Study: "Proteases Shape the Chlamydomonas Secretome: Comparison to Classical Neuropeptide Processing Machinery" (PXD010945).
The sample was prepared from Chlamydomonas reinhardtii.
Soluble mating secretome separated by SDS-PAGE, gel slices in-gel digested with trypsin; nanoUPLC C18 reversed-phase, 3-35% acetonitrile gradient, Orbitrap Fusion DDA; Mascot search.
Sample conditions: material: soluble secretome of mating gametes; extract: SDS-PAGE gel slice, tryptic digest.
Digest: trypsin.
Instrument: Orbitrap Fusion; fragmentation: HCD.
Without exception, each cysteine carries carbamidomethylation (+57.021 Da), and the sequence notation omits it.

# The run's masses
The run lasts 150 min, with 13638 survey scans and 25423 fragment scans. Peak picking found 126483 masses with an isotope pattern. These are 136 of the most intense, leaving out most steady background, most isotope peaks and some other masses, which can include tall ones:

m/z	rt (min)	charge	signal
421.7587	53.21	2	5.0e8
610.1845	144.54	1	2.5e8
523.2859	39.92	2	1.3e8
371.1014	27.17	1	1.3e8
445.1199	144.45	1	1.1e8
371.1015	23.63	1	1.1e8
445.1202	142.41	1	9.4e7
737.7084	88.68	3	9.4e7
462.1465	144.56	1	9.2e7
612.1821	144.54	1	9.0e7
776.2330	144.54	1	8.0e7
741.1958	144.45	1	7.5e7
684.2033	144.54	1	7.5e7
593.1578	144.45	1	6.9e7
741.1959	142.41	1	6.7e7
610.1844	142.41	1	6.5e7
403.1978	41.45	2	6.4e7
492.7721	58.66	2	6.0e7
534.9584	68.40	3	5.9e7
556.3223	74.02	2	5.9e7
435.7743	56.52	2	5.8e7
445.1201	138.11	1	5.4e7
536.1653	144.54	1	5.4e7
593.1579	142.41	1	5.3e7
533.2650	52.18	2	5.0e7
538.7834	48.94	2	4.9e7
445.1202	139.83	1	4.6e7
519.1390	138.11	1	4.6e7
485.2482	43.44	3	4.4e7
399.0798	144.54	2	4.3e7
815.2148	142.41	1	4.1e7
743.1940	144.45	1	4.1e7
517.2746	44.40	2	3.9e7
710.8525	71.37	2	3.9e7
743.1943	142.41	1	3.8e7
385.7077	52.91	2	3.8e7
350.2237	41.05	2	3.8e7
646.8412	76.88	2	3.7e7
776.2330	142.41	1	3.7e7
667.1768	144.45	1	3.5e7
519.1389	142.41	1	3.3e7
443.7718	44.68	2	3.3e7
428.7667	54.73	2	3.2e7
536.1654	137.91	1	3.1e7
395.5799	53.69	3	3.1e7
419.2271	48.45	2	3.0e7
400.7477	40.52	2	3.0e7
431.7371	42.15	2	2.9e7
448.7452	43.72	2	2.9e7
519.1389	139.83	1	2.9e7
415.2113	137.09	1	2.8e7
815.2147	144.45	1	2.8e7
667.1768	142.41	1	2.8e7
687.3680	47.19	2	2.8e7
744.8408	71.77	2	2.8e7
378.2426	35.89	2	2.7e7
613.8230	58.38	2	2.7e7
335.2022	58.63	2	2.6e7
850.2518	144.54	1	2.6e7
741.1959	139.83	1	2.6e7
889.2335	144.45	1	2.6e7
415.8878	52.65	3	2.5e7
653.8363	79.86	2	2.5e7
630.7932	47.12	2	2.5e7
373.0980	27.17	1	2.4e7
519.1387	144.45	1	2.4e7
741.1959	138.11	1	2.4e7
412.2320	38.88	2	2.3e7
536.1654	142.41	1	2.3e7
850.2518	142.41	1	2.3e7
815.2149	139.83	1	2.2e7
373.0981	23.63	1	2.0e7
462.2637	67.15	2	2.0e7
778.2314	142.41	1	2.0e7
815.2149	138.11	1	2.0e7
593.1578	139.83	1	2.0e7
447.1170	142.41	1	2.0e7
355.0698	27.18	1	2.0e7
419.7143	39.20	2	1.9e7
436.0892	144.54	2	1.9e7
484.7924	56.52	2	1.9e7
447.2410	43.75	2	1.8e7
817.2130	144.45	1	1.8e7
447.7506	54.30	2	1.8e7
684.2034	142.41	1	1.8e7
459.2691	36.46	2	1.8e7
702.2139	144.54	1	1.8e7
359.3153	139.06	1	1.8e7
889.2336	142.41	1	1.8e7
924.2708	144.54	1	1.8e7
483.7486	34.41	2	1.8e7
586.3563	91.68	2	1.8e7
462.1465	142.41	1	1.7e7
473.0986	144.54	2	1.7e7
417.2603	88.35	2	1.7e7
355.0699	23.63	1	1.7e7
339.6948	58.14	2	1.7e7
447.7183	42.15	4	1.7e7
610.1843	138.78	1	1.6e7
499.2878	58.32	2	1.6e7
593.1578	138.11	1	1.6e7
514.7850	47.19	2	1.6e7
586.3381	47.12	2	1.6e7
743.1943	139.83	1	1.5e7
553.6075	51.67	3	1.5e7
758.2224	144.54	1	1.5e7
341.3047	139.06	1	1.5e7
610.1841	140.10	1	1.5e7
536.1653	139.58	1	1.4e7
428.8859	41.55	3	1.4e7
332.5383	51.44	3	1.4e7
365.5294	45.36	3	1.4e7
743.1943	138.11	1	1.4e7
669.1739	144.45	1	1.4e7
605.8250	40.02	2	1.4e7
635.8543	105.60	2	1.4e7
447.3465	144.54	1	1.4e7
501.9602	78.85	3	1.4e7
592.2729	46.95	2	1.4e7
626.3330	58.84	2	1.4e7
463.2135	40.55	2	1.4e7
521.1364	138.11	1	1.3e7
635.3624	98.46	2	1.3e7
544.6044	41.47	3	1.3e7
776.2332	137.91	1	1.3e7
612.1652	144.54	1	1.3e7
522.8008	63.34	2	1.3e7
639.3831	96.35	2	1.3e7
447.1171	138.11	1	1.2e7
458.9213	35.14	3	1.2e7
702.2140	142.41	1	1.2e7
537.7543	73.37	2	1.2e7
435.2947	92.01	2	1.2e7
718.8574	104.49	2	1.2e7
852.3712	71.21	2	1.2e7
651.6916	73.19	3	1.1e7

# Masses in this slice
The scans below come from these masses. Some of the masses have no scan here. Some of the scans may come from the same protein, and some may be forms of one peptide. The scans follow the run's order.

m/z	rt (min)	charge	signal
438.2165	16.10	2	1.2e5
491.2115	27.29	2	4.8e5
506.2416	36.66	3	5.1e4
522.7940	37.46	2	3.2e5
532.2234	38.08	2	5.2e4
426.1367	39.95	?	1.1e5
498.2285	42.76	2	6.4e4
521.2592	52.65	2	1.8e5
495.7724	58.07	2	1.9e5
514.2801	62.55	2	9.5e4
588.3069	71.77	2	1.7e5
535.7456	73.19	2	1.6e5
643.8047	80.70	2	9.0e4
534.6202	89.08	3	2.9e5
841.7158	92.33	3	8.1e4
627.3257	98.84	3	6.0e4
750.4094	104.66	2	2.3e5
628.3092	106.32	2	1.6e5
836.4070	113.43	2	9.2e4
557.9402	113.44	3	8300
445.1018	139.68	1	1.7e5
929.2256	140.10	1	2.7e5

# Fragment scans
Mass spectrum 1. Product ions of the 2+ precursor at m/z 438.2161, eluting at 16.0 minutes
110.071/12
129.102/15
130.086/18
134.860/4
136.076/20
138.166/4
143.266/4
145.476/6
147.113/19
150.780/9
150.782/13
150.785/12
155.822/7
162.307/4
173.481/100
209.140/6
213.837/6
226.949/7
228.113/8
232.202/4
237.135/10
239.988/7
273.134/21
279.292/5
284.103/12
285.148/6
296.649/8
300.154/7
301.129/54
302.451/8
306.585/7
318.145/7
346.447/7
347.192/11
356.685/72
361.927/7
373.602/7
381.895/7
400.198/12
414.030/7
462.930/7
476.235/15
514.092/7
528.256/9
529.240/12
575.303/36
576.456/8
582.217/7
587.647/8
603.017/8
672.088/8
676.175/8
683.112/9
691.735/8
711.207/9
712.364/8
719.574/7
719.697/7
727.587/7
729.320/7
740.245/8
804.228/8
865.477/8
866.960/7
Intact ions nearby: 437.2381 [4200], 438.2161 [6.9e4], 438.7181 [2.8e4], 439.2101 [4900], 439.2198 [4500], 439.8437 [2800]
Annotation:
- 356.69: y6++
- 301.13: b2+
- 575.30: y5+
- 273.13: a2+
- 136.08: immonium Y
- 147.11: y1+
- 130.09: y1-NH3+
- 129.10: y1-H2O+
- 476.24: y4+
- 400.20: b3+
- 110.07: immonium H
- 529.24: b4+
- 347.19: y3+
- 237.14: internal HV
- 712.36: y6+
- 300.15: internal VEA
- 729.32: b6+
- 209.14: internal HV-CO
Ranking: {"YHVEAEK": "very strong, 99%"}
Source protein: SKP1-like protein (CHLRE_12g501200v5, A8IJ79)

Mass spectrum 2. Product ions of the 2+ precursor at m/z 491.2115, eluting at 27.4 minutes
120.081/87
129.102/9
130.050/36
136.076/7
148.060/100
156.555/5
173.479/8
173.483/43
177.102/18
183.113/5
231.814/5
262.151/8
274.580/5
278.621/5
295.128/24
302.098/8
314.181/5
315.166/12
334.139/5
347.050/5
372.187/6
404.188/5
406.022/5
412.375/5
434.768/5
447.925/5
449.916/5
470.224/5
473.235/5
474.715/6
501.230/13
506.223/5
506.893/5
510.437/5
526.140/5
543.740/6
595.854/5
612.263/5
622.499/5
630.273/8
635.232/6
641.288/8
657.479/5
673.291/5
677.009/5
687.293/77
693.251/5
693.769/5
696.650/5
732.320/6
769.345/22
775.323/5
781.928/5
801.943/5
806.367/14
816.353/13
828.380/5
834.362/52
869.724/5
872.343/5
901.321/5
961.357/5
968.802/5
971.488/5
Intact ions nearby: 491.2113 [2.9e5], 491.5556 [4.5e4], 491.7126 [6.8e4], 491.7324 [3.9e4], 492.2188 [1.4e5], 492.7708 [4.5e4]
Annotation:
- 148.06: y1+
- 120.08: immonium F
- 687.29: b7+
- 834.36: b8+
- 130.05: y1-H2O+
- 295.13: y2+
- 806.37: a8+
- 501.23: b5+
- 816.35: b8-H2O+
- 315.17: b3+
- 302.10: internal DGE
- 630.27: b6+
- 372.19: b4+
- 612.26: b6-H2O+
- 334.14: y3-H2O+
- 473.24: a5+
- 183.11: b2-NH3+
Ranking: {"KADGEEGFE": "very strong, 99%"}
Source protein: NAD-dependent epimerase/dehydratase domain-containing protein (CHLRE_01g019250v5, A8HPS2)

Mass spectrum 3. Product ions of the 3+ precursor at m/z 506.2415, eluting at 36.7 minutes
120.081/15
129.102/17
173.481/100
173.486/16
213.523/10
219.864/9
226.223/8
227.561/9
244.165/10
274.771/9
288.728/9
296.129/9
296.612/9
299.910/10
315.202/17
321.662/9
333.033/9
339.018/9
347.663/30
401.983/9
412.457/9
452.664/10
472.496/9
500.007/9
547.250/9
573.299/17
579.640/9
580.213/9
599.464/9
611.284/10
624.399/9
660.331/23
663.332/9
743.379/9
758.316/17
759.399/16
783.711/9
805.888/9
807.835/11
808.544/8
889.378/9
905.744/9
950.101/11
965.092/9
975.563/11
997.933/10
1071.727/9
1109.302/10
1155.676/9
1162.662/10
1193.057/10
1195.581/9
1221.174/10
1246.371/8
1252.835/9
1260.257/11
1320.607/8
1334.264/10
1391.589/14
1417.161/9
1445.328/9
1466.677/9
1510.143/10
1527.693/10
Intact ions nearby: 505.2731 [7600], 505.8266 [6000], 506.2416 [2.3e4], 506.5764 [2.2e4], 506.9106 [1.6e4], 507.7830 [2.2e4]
Annotation:
- 660.33: y7+
- 129.10: y1-H2O+
- 315.20: y3+
- 758.32: b6+
- 573.30: y6+
- 759.40: y8+
- 120.08: immonium F
- 611.28: b5+
- 321.66: y7-H2O++
Ranking: {"FKDGYM[Oxidation]VSSGNPAK": "strong, 90%"}
Source protein: 40S ribosomal protein S3 (CHLRE_02g102250v5, A0A2K3E2C7)

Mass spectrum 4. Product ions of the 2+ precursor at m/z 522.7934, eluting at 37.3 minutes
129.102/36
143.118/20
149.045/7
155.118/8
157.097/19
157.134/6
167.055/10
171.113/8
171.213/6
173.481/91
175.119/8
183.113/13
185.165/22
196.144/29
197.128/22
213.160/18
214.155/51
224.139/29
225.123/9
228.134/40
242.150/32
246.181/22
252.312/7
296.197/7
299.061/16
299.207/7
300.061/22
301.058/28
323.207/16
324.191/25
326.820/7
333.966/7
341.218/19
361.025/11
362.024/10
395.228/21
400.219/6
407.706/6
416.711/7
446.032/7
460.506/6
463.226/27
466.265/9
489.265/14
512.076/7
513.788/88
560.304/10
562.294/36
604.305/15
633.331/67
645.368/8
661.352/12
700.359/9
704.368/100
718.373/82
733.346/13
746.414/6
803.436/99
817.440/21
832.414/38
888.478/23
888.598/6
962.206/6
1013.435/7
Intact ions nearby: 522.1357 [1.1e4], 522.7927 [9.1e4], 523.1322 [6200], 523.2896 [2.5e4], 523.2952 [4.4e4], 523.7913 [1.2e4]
Annotation:
- 704.37: y7+
- 803.44: y8+
- 513.79: p-H2O++
- 633.33: y6+
- 214.16: a2+
- 562.29: y5+
- 242.15: b2+
- 224.14: b2-H2O+
- 463.23: y4+
- 324.19: b3-NH3+
- 185.17: internal LV-CO
- 395.23: b4-NH3+
- 143.12: internal VA-CO
- 341.22: b3+
- 213.16: internal LV
- 323.21: b3-H2O+
- 466.27: b5-NH3+
- 225.12: b2-NH3+
- 171.11: internal VA
- 175.12: y1+
Ranking: {"QLVAAVNSSR": "very strong, 99%"}
Source protein: Uncharacterized protein (CHLRE_09g396438v5, A0A2K3DEL6)

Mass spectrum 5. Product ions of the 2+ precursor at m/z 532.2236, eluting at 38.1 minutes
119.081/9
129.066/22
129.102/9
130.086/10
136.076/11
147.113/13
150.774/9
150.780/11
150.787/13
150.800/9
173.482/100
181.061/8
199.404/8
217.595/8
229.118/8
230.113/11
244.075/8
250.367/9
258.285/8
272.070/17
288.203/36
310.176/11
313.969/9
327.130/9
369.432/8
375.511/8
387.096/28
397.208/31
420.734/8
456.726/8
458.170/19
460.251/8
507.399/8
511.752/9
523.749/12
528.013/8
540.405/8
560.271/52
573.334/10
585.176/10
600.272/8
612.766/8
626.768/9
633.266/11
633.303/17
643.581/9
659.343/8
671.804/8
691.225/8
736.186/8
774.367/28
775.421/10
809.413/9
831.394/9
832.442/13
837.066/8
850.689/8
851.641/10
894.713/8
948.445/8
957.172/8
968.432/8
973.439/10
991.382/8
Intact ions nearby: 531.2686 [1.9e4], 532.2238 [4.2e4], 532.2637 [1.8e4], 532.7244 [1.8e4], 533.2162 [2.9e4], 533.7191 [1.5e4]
Annotation:
- 560.27: y4+
- 397.21: y3+
- 774.37: y6+
- 387.10: b3-H2O+
- 272.07: b2-H2O+
- 147.11: y1+
- 310.18: y2+
- 136.08: immonium Y
- 130.09: y1-NH3+
- 129.10: y1-H2O+
- 659.34: y5+
Ranking: {"ECDVYSYK": "very strong, 99%"}
Source protein: Repressor of RNA polymerase III transcription (CHLRE_08g364250v5, A0A2K3DGS6)

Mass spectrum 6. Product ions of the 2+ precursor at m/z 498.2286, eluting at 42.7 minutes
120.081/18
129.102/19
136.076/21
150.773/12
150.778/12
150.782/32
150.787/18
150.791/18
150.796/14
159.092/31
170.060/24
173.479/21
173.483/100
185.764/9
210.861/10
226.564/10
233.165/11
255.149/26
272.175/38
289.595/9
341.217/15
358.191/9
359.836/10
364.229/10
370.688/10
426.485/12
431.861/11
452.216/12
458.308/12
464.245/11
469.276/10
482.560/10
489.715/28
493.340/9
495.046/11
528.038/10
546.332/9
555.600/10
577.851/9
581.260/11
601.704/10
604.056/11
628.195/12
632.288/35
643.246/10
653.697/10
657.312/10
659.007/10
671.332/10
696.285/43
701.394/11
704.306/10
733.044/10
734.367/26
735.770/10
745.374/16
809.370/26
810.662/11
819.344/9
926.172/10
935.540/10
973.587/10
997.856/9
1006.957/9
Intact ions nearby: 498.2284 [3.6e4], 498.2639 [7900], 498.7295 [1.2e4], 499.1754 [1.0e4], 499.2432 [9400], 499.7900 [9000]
Annotation:
- 696.29: y6+
- 272.18: a2+
- 632.29: y6-CH4SO+
- 159.09: immonium W
- 489.72: p-NH3++
- 809.37: y7+
- 129.10: y1-H2O+
- 745.37: y7-CH4SO+
- 452.22: y4+
- 581.26: y5+
Ranking: {"WLDETGM[Oxidation]K": "very strong, 99%"}
Source protein: Protein MEMO1 (CHLRE_02g096200v5, A0A2K3E1W3)

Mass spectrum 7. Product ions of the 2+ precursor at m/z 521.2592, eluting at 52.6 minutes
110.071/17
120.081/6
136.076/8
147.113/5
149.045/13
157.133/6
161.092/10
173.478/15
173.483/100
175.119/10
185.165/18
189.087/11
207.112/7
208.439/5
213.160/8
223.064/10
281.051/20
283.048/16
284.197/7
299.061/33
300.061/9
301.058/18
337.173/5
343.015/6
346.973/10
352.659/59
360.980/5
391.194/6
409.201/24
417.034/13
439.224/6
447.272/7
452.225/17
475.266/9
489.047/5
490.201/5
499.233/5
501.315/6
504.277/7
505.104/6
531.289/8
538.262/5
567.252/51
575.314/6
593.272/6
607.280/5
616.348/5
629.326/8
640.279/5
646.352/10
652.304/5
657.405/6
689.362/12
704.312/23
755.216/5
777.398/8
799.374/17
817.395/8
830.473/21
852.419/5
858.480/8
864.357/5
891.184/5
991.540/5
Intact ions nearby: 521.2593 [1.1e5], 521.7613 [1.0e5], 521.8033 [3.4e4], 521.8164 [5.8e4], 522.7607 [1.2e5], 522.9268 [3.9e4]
Annotation:
- 352.66: y5++
- 567.25: y4+
- 409.20: y6++
- 704.31: y5+
- 452.23: y3+
- 110.07: immonium H
- 175.12: y1+
- 475.27: b4+
- 136.08: immonium Y
- 817.40: y6+
- 207.11: b2-H2O+
- 447.27: a4+
Ranking: {"[Gln->pyro-Glu]-QILHDNYR": "very strong, 99%"}
Source protein: Uncharacterized protein (CHLRE_09g396438v5, A0A2K3DEL6)
Further peaks fit a co-eluting peptide: LVALAAGSNVK, 2+, precursor 521.82. Ions: y1+ 147.11, b2+ 213.16, b3+ 284.20, y5+ 504.28, y6+ 575.31, y7+ 646.35, y9+ 830.47

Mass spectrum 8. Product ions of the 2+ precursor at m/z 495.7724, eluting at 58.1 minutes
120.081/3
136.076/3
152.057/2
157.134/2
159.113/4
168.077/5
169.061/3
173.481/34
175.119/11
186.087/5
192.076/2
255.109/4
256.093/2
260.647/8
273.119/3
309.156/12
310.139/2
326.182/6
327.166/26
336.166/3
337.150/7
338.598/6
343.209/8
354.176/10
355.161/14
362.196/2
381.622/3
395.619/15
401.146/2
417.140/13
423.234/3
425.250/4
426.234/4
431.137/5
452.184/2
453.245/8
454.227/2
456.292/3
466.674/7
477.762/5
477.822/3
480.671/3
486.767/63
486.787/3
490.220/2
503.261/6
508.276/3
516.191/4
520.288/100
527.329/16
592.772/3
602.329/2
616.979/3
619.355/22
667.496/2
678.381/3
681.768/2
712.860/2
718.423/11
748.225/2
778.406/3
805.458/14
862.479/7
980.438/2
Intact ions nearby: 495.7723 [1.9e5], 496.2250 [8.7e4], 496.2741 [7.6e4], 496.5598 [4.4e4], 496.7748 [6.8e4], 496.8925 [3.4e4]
Annotation:
- 520.29: y4+
- 486.77: p-H2O++
- 619.36: y5+
- 805.46: y7+
- 355.16: b4-NH3+
- 175.12: y1+
- 718.42: y6+
- 354.18: b4-H2O+
- 260.65: y4++
- 453.25: b5-H2O+
- 862.48: y8+
- 503.26: y4-NH3+
- 168.08: b2-H2O+
- 186.09: b2+
- 255.11: b3-H2O+
- 273.12: b3+
- 120.08: immonium F
- 169.06: b2-NH3+
- 423.23: y3+
- 454.23: b5-NH3+
- 256.09: b3-NH3+
- 602.33: y5-NH3+
Ranking: {"QGSVVPFTR": "very strong, 99%"}
Source protein: TauD/TfdA-like domain-containing protein (CHLRE_13g569500v5, A0A2K3CZK2)

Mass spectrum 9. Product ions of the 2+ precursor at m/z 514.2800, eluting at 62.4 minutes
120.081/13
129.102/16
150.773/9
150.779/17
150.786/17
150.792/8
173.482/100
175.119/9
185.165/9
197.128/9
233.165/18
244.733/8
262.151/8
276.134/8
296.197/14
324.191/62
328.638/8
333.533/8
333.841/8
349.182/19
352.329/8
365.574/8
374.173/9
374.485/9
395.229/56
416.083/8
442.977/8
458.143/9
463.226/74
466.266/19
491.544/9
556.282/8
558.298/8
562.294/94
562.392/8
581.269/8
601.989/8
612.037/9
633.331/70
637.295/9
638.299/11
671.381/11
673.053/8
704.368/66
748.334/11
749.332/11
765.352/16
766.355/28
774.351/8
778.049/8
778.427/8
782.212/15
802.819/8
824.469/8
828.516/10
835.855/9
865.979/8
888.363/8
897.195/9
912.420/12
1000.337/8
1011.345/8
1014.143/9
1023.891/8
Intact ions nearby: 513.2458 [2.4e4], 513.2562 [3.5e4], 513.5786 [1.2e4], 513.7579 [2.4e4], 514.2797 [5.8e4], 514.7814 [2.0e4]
Against scan 4, this peptide measures about 17.03 Da lighter. Recurring here: that scan's y1+, y4+, y5+, y6+ and y7+. Shifted by that mass: that scan's b3+ to 324.19.
Annotation:
- 562.29: y5+
- 463.23: y4+
- 633.33: y6+
- 704.37: y7+
- 324.19: b3+
- 395.23: b4+
- 349.18: y3+
- 466.27: b5+
- 296.20: a3+
- 175.12: y1+
- 197.13: a2+
- 262.15: y2+
Ranking: {"[Gln->pyro-Glu]-QLVAAVNSSR": "very strong, 99%"}
Source protein: Uncharacterized protein (CHLRE_09g396438v5, A0A2K3DEL6)

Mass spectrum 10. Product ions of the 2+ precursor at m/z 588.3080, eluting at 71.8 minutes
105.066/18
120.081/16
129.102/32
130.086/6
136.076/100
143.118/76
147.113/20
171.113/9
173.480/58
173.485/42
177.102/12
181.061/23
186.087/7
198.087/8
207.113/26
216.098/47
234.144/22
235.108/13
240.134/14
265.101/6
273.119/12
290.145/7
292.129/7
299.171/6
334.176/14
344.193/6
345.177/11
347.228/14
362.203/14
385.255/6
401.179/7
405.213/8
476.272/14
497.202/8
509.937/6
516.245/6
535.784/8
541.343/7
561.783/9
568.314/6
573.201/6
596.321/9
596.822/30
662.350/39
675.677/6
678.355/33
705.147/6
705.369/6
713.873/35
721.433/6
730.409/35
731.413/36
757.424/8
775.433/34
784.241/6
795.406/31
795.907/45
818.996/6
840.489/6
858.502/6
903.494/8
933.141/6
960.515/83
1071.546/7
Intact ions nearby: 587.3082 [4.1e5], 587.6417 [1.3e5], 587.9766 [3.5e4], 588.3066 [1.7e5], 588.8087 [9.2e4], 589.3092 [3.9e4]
Annotation:
- 960.52: y8+
- 216.10: b2+
- 662.35: y5+
- 775.43: y6+
- 129.10: y1-H2O+
- 147.11: y1+
- 347.23: y3+
- 476.27: y4+
- 273.12: b3+
- 903.49: y7+
- 198.09: b2-H2O+
- 757.42: y6-H2O+
- 535.78: y9-H2O++
- 1071.55: y9-NH3+
- 401.18: b4+
- 516.25: internal IWES
- 299.17: internal GQI
- 130.09: y1-NH3+
Ranking: {"SQGQIWESIK": "very strong, 99%"}
Source protein: Protein MEMO1 (CHLRE_02g096200v5, A0A2K3E1W3)
Further peaks fit a co-eluting peptide: GIYAYGFEKPSAIQSK, 3+, precursor 586.97. Ions: b2+ 171.11, y2+ 234.14, b3+ 334.18, y3+ 362.20, b4+ 405.21, y7+ 730.41, y8+ 858.50

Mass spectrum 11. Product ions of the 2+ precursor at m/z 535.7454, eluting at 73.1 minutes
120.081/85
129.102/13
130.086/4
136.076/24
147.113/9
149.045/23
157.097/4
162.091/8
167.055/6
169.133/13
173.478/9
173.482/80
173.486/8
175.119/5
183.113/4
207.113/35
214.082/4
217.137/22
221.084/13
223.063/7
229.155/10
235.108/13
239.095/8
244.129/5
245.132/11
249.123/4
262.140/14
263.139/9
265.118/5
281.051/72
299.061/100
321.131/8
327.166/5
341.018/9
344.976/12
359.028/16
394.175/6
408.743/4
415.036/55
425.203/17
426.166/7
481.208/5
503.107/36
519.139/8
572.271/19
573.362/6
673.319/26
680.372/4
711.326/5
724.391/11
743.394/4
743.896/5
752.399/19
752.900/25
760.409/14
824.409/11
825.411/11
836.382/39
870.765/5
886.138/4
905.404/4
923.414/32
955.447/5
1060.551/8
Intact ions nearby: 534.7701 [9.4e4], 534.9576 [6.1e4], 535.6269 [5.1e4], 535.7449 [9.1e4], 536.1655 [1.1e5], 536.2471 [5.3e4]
Annotation:
- 120.08: immonium F
- 836.38: y6+
- 207.11: a2+
- 923.41: y7+
- 673.32: y5+
- 136.08: immonium Y
- 572.27: y4+
- 425.20: y3+
- 262.14: y2+
- 235.11: b2+
- 129.10: y1-H2O+
- 147.11: y1+
- 426.17: internal FYD
- 244.13: y2-H2O+
- 481.21: b4-H2O+
- 130.09: y1-NH3+
- 905.40: y7-H2O+
Ranking: {"FSYTFYDK": "very strong, 99%"}
Source protein: Protein MEMO1 (CHLRE_02g096200v5, A0A2K3E1W3)

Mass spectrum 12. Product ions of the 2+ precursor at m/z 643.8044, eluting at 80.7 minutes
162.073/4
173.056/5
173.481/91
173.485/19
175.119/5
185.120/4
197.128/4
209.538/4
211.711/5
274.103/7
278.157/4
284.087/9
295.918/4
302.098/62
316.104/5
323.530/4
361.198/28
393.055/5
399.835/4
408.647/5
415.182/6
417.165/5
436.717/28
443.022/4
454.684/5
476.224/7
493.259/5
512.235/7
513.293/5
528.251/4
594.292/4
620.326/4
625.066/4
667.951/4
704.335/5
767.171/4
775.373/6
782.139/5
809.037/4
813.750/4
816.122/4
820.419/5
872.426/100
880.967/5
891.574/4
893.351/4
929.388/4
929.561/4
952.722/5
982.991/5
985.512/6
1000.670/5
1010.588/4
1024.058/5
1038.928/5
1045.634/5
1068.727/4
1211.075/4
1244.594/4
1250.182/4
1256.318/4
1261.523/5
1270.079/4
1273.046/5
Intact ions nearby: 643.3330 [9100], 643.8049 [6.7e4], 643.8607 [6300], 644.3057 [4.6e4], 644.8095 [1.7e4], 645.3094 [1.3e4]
Annotation:
- 872.43: y7+
- 302.10: b3+
- 361.20: y2+
- 436.72: y7++
- 284.09: b3-H2O+
- 512.24: b5+
- 476.22: y3+
- 274.10: a3+
- 415.18: b4+
- 985.51: y8+
- 775.37: y6+
- 175.12: y1+
- 493.26: y8++
- 704.34: y5+
- 173.06: b2+
Ranking: {"DGELPAEVDWR": "very strong, 99%"}
Source protein: Peptidase C1A papain C-terminal domain-containing protein (CHLRE_08g358522v5, A8JID7)

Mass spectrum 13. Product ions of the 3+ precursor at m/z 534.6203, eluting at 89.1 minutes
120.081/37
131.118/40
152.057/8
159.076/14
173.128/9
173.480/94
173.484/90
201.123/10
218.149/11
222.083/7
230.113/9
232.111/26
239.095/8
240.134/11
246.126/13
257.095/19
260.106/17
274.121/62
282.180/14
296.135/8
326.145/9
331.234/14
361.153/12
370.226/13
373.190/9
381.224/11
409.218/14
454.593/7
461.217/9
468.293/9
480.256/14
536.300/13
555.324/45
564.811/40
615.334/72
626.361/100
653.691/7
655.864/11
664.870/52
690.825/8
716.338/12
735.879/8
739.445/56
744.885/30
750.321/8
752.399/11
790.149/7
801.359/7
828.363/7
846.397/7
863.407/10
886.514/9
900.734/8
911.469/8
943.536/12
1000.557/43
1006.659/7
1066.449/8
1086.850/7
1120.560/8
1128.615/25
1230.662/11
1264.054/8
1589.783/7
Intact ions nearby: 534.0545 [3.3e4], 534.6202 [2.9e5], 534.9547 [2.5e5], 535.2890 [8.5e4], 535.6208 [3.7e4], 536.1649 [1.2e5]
Annotation:
- 626.36: y6+
- 615.33: y13++
- 274.12: b2+
- 739.45: y7+
- 664.87: y14++
- 555.32: y5+
- 1000.56: y10+
- 564.81: y12++
- 120.08: immonium F
- 744.89: y15++
- 232.11: internal CV-CO
- 1128.62: y12+
- 260.11: internal CV
- 331.23: y3+
- 159.08: internal TG
- 409.22: internal IASH
- 370.23: y7++
- 536.30: y11++
- 246.13: a2+
- 716.34: b8+
- 361.15: internal CVT
- 943.54: y9+
- 655.86: y14-H2O++
- 218.15: y2+
- 201.12: y2-NH3+
- 863.41: b9+
- 468.29: y4+
- 230.11: internal TGA
- 886.51: y8+
- 373.19: b3+
- 735.88: y15-H2O++
- 296.14: internal ASH
Ranking: {"ICVTGAGGFIASHLAK": "very strong, 99%"}
Source protein: NAD-dependent epimerase/dehydratase domain-containing protein (CHLRE_01g019250v5, A8HPS2)

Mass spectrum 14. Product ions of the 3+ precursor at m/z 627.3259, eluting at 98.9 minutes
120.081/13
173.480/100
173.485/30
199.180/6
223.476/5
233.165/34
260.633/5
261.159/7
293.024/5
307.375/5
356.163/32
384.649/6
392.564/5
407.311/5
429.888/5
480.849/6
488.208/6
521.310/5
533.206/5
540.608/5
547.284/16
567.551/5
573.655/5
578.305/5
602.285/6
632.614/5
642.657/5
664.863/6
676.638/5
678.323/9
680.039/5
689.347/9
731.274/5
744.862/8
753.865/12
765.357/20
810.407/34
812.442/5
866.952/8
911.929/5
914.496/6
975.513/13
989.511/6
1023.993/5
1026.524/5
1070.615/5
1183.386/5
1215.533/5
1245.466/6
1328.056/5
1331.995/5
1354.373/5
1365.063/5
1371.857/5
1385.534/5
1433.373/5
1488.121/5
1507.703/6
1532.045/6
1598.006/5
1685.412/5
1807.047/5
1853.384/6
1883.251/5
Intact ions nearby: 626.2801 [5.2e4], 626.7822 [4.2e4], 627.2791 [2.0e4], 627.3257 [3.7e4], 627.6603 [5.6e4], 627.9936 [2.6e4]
Annotation:
- 233.17: a2+
- 810.41: b13++
- 120.08: immonium F
- 975.51: y8+
- 753.87: b12++
- 689.35: y11++
- 744.86: b12-H2O++
- 866.95: y14++
- 261.16: b2+
- 602.29: internal PDLEF
- 540.61: y13+++
- 578.31: y14+++
- 521.31: y4+
Ranking: {"FLLENCKPDLEFINK": "very strong, 99%"}
Source protein: asparagine--tRNA ligase (CHLRE_03g193800v5, A0A2K3DYJ4)

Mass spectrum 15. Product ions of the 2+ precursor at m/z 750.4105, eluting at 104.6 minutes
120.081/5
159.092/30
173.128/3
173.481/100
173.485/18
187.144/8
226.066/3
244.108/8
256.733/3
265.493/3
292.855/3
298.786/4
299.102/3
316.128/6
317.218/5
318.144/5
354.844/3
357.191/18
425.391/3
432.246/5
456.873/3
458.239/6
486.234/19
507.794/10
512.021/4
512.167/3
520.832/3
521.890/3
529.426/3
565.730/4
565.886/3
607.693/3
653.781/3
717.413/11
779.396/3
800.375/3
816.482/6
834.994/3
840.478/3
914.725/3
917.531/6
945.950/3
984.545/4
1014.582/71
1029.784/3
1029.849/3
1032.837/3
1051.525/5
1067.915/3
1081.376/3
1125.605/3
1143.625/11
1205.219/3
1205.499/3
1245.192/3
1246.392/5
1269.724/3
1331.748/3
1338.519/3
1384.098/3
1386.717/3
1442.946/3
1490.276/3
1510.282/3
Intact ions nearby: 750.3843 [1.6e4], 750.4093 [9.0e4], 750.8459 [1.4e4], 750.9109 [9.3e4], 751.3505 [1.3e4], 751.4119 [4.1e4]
Annotation:
- 1014.58: y10+
- 159.09: immonium W
- 486.23: b4+
- 357.19: b3+
- 1143.63: y11+
- 717.41: y7+
- 507.79: y10++
- 458.24: a4+
- 816.48: y8+
- 917.53: y9+
- 432.25: y4+
- 317.22: y3+
- 1386.72: y13+
- 1125.61: y11-H2O+
Ranking: {"LGWEPTVTLADGLK": "very strong, 99%"}
Source protein: NAD-dependent epimerase/dehydratase domain-containing protein (CHLRE_01g019250v5, A8HPS2)

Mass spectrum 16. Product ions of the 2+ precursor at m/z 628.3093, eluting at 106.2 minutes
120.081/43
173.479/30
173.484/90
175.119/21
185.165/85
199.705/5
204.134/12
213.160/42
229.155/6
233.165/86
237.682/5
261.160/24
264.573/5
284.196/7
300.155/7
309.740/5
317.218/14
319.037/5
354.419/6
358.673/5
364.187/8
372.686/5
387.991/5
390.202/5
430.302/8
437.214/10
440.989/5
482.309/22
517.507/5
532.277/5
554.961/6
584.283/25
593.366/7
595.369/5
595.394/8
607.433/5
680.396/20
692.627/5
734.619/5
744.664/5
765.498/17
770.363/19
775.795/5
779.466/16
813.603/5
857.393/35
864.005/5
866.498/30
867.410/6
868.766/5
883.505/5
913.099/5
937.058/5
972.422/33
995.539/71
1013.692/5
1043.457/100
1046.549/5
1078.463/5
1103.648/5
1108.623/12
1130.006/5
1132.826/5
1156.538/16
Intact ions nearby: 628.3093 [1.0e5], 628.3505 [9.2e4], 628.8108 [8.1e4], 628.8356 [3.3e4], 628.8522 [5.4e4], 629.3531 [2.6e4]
Annotation:
- 1043.46: y8+
- 185.17: a2+
- 120.08: immonium F
- 213.16: b2+
- 857.39: y6+
- 972.42: y7+
- 584.28: y4+
- 175.12: y1+
- 770.36: y5+
- 1156.54: y9+
- 437.21: y3+
- 284.20: b3+
- 300.16: internal LAD
Ranking: {"VLADSWFFDR": "very strong, 99%"}
Source protein: TauD/TfdA-like domain-containing protein (CHLRE_13g569500v5, A0A2K3CZK2)
Further peaks fit a co-eluting peptide: FLESVSYLLGK, 2+, precursor 628.35. Ions: y2+ 204.13, b2+ 261.16, y3+ 317.22, b3+ 390.20, y4+ 430.30, y5+ 593.37, y6+ 680.40, y7+ 779.47, y8+ 866.50, y9+ 995.54, y10+ 1108.62

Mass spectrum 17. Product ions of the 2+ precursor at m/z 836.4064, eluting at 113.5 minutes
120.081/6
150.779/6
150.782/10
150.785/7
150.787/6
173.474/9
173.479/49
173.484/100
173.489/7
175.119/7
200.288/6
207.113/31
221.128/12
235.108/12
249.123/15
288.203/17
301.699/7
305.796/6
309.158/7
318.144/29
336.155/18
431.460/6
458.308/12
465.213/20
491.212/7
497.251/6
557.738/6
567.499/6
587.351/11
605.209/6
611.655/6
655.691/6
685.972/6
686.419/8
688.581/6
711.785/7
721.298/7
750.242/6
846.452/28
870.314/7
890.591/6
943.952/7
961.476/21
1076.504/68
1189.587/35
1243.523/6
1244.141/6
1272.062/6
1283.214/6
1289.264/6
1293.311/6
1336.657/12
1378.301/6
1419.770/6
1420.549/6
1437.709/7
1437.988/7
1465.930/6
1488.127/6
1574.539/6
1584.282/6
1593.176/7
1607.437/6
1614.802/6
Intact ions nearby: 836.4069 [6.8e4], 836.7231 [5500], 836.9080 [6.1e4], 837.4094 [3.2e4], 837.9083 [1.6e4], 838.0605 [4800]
Annotation:
- 1076.50: y9+
- 1189.59: y10+
- 207.11: a2+
- 318.14: b3-H2O+
- 846.45: y7+
- 961.48: y8+
- 465.21: b4-H2O+
- 336.16: b3+
- 288.20: y2+
- 249.12: internal FT
- 458.31: y4+
- 235.11: b2+
- 1336.66: y11+
- 221.13: internal FT-CO
- 587.35: y5+
- 686.42: y6+
- 175.12: y1+
- 491.21: internal FIDD
- 1437.71: y12+
- 120.08: immonium F
Ranking: {"SFTFIDDCVEGILR": "very strong, 99%"}
Source protein: NAD-dependent epimerase/dehydratase domain-containing protein (CHLRE_01g019250v5, A8HPS2)

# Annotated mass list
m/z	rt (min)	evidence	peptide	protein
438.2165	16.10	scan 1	YHVEAEK	SKP1-like protein (A8IJ79)
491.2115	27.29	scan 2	KADGEEGFE	NAD-dependent epimerase/dehydratase domain-containing protein (A8HPS2)
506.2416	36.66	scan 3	FKDGYM[Oxidation]VSSGNPAK	40S ribosomal protein S3 (A0A2K3E2C7)
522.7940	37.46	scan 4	QLVAAVNSSR	Uncharacterized protein (A0A2K3DEL6)
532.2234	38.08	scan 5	ECDVYSYK	Repressor of RNA polymerase III transcription (A0A2K3DGS6)
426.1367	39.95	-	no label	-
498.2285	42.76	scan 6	WLDETGM[Oxidation]K	Protein MEMO1 (A0A2K3E1W3)
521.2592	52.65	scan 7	[Gln->pyro-Glu]-QILHDNYR	Uncharacterized protein (A0A2K3DEL6)
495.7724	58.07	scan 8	QGSVVPFTR	TauD/TfdA-like domain-containing protein (A0A2K3CZK2)
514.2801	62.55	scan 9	[Gln->pyro-Glu]-QLVAAVNSSR	Uncharacterized protein (A0A2K3DEL6)
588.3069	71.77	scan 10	SQGQIWESIK	Protein MEMO1 (A0A2K3E1W3)
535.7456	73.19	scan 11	FSYTFYDK	Protein MEMO1 (A0A2K3E1W3)
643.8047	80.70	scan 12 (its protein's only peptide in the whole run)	DGELPAEVDWR	Peptidase C1A papain C-terminal domain-containing protein (A8JID7) (rests on one peptide)
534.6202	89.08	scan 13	ICVTGAGGFIASHLAK	NAD-dependent epimerase/dehydratase domain-containing protein (A8HPS2)
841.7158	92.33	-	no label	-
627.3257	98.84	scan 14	FLLENCKPDLEFINK	asparagine--tRNA ligase (A0A2K3DYJ4)
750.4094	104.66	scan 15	LGWEPTVTLADGLK	NAD-dependent epimerase/dehydratase domain-containing protein (A8HPS2)
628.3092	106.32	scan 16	VLADSWFFDR	TauD/TfdA-like domain-containing protein (A0A2K3CZK2)
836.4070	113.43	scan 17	SFTFIDDCVEGILR	NAD-dependent epimerase/dehydratase domain-containing protein (A8HPS2)
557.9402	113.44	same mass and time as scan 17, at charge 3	SFTFIDDCVEGILR	NAD-dependent epimerase/dehydratase domain-containing protein (A8HPS2)
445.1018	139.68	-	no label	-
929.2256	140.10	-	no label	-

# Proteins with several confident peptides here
- Scans 2, 13, 15 and 17: 4 peptides of NAD-dependent epimerase/dehydratase domain-containing protein (CHLRE_01g019250v5, A8HPS2). These scans cover residues 32-47, 248-261, 321-334 and 376-384 of its 384 residues.
- Scans 4, 7 and 9: 2 peptides of Uncharacterized protein (CHLRE_09g396438v5, A0A2K3DEL6). These scans cover residues 1737-1746 and 1840-1847 of its 1939 residues.
- Scans 6, 10 and 11: 3 peptides of Protein MEMO1 (CHLRE_02g096200v5, A0A2K3E1W3). These scans cover residues 193-218 of its 291 residues.
- Scans 8 and 16: 2 peptides of TauD/TfdA-like domain-containing protein (CHLRE_13g569500v5, A0A2K3CZK2). These scans cover residues 11-19 and 204-213 of its 363 residues.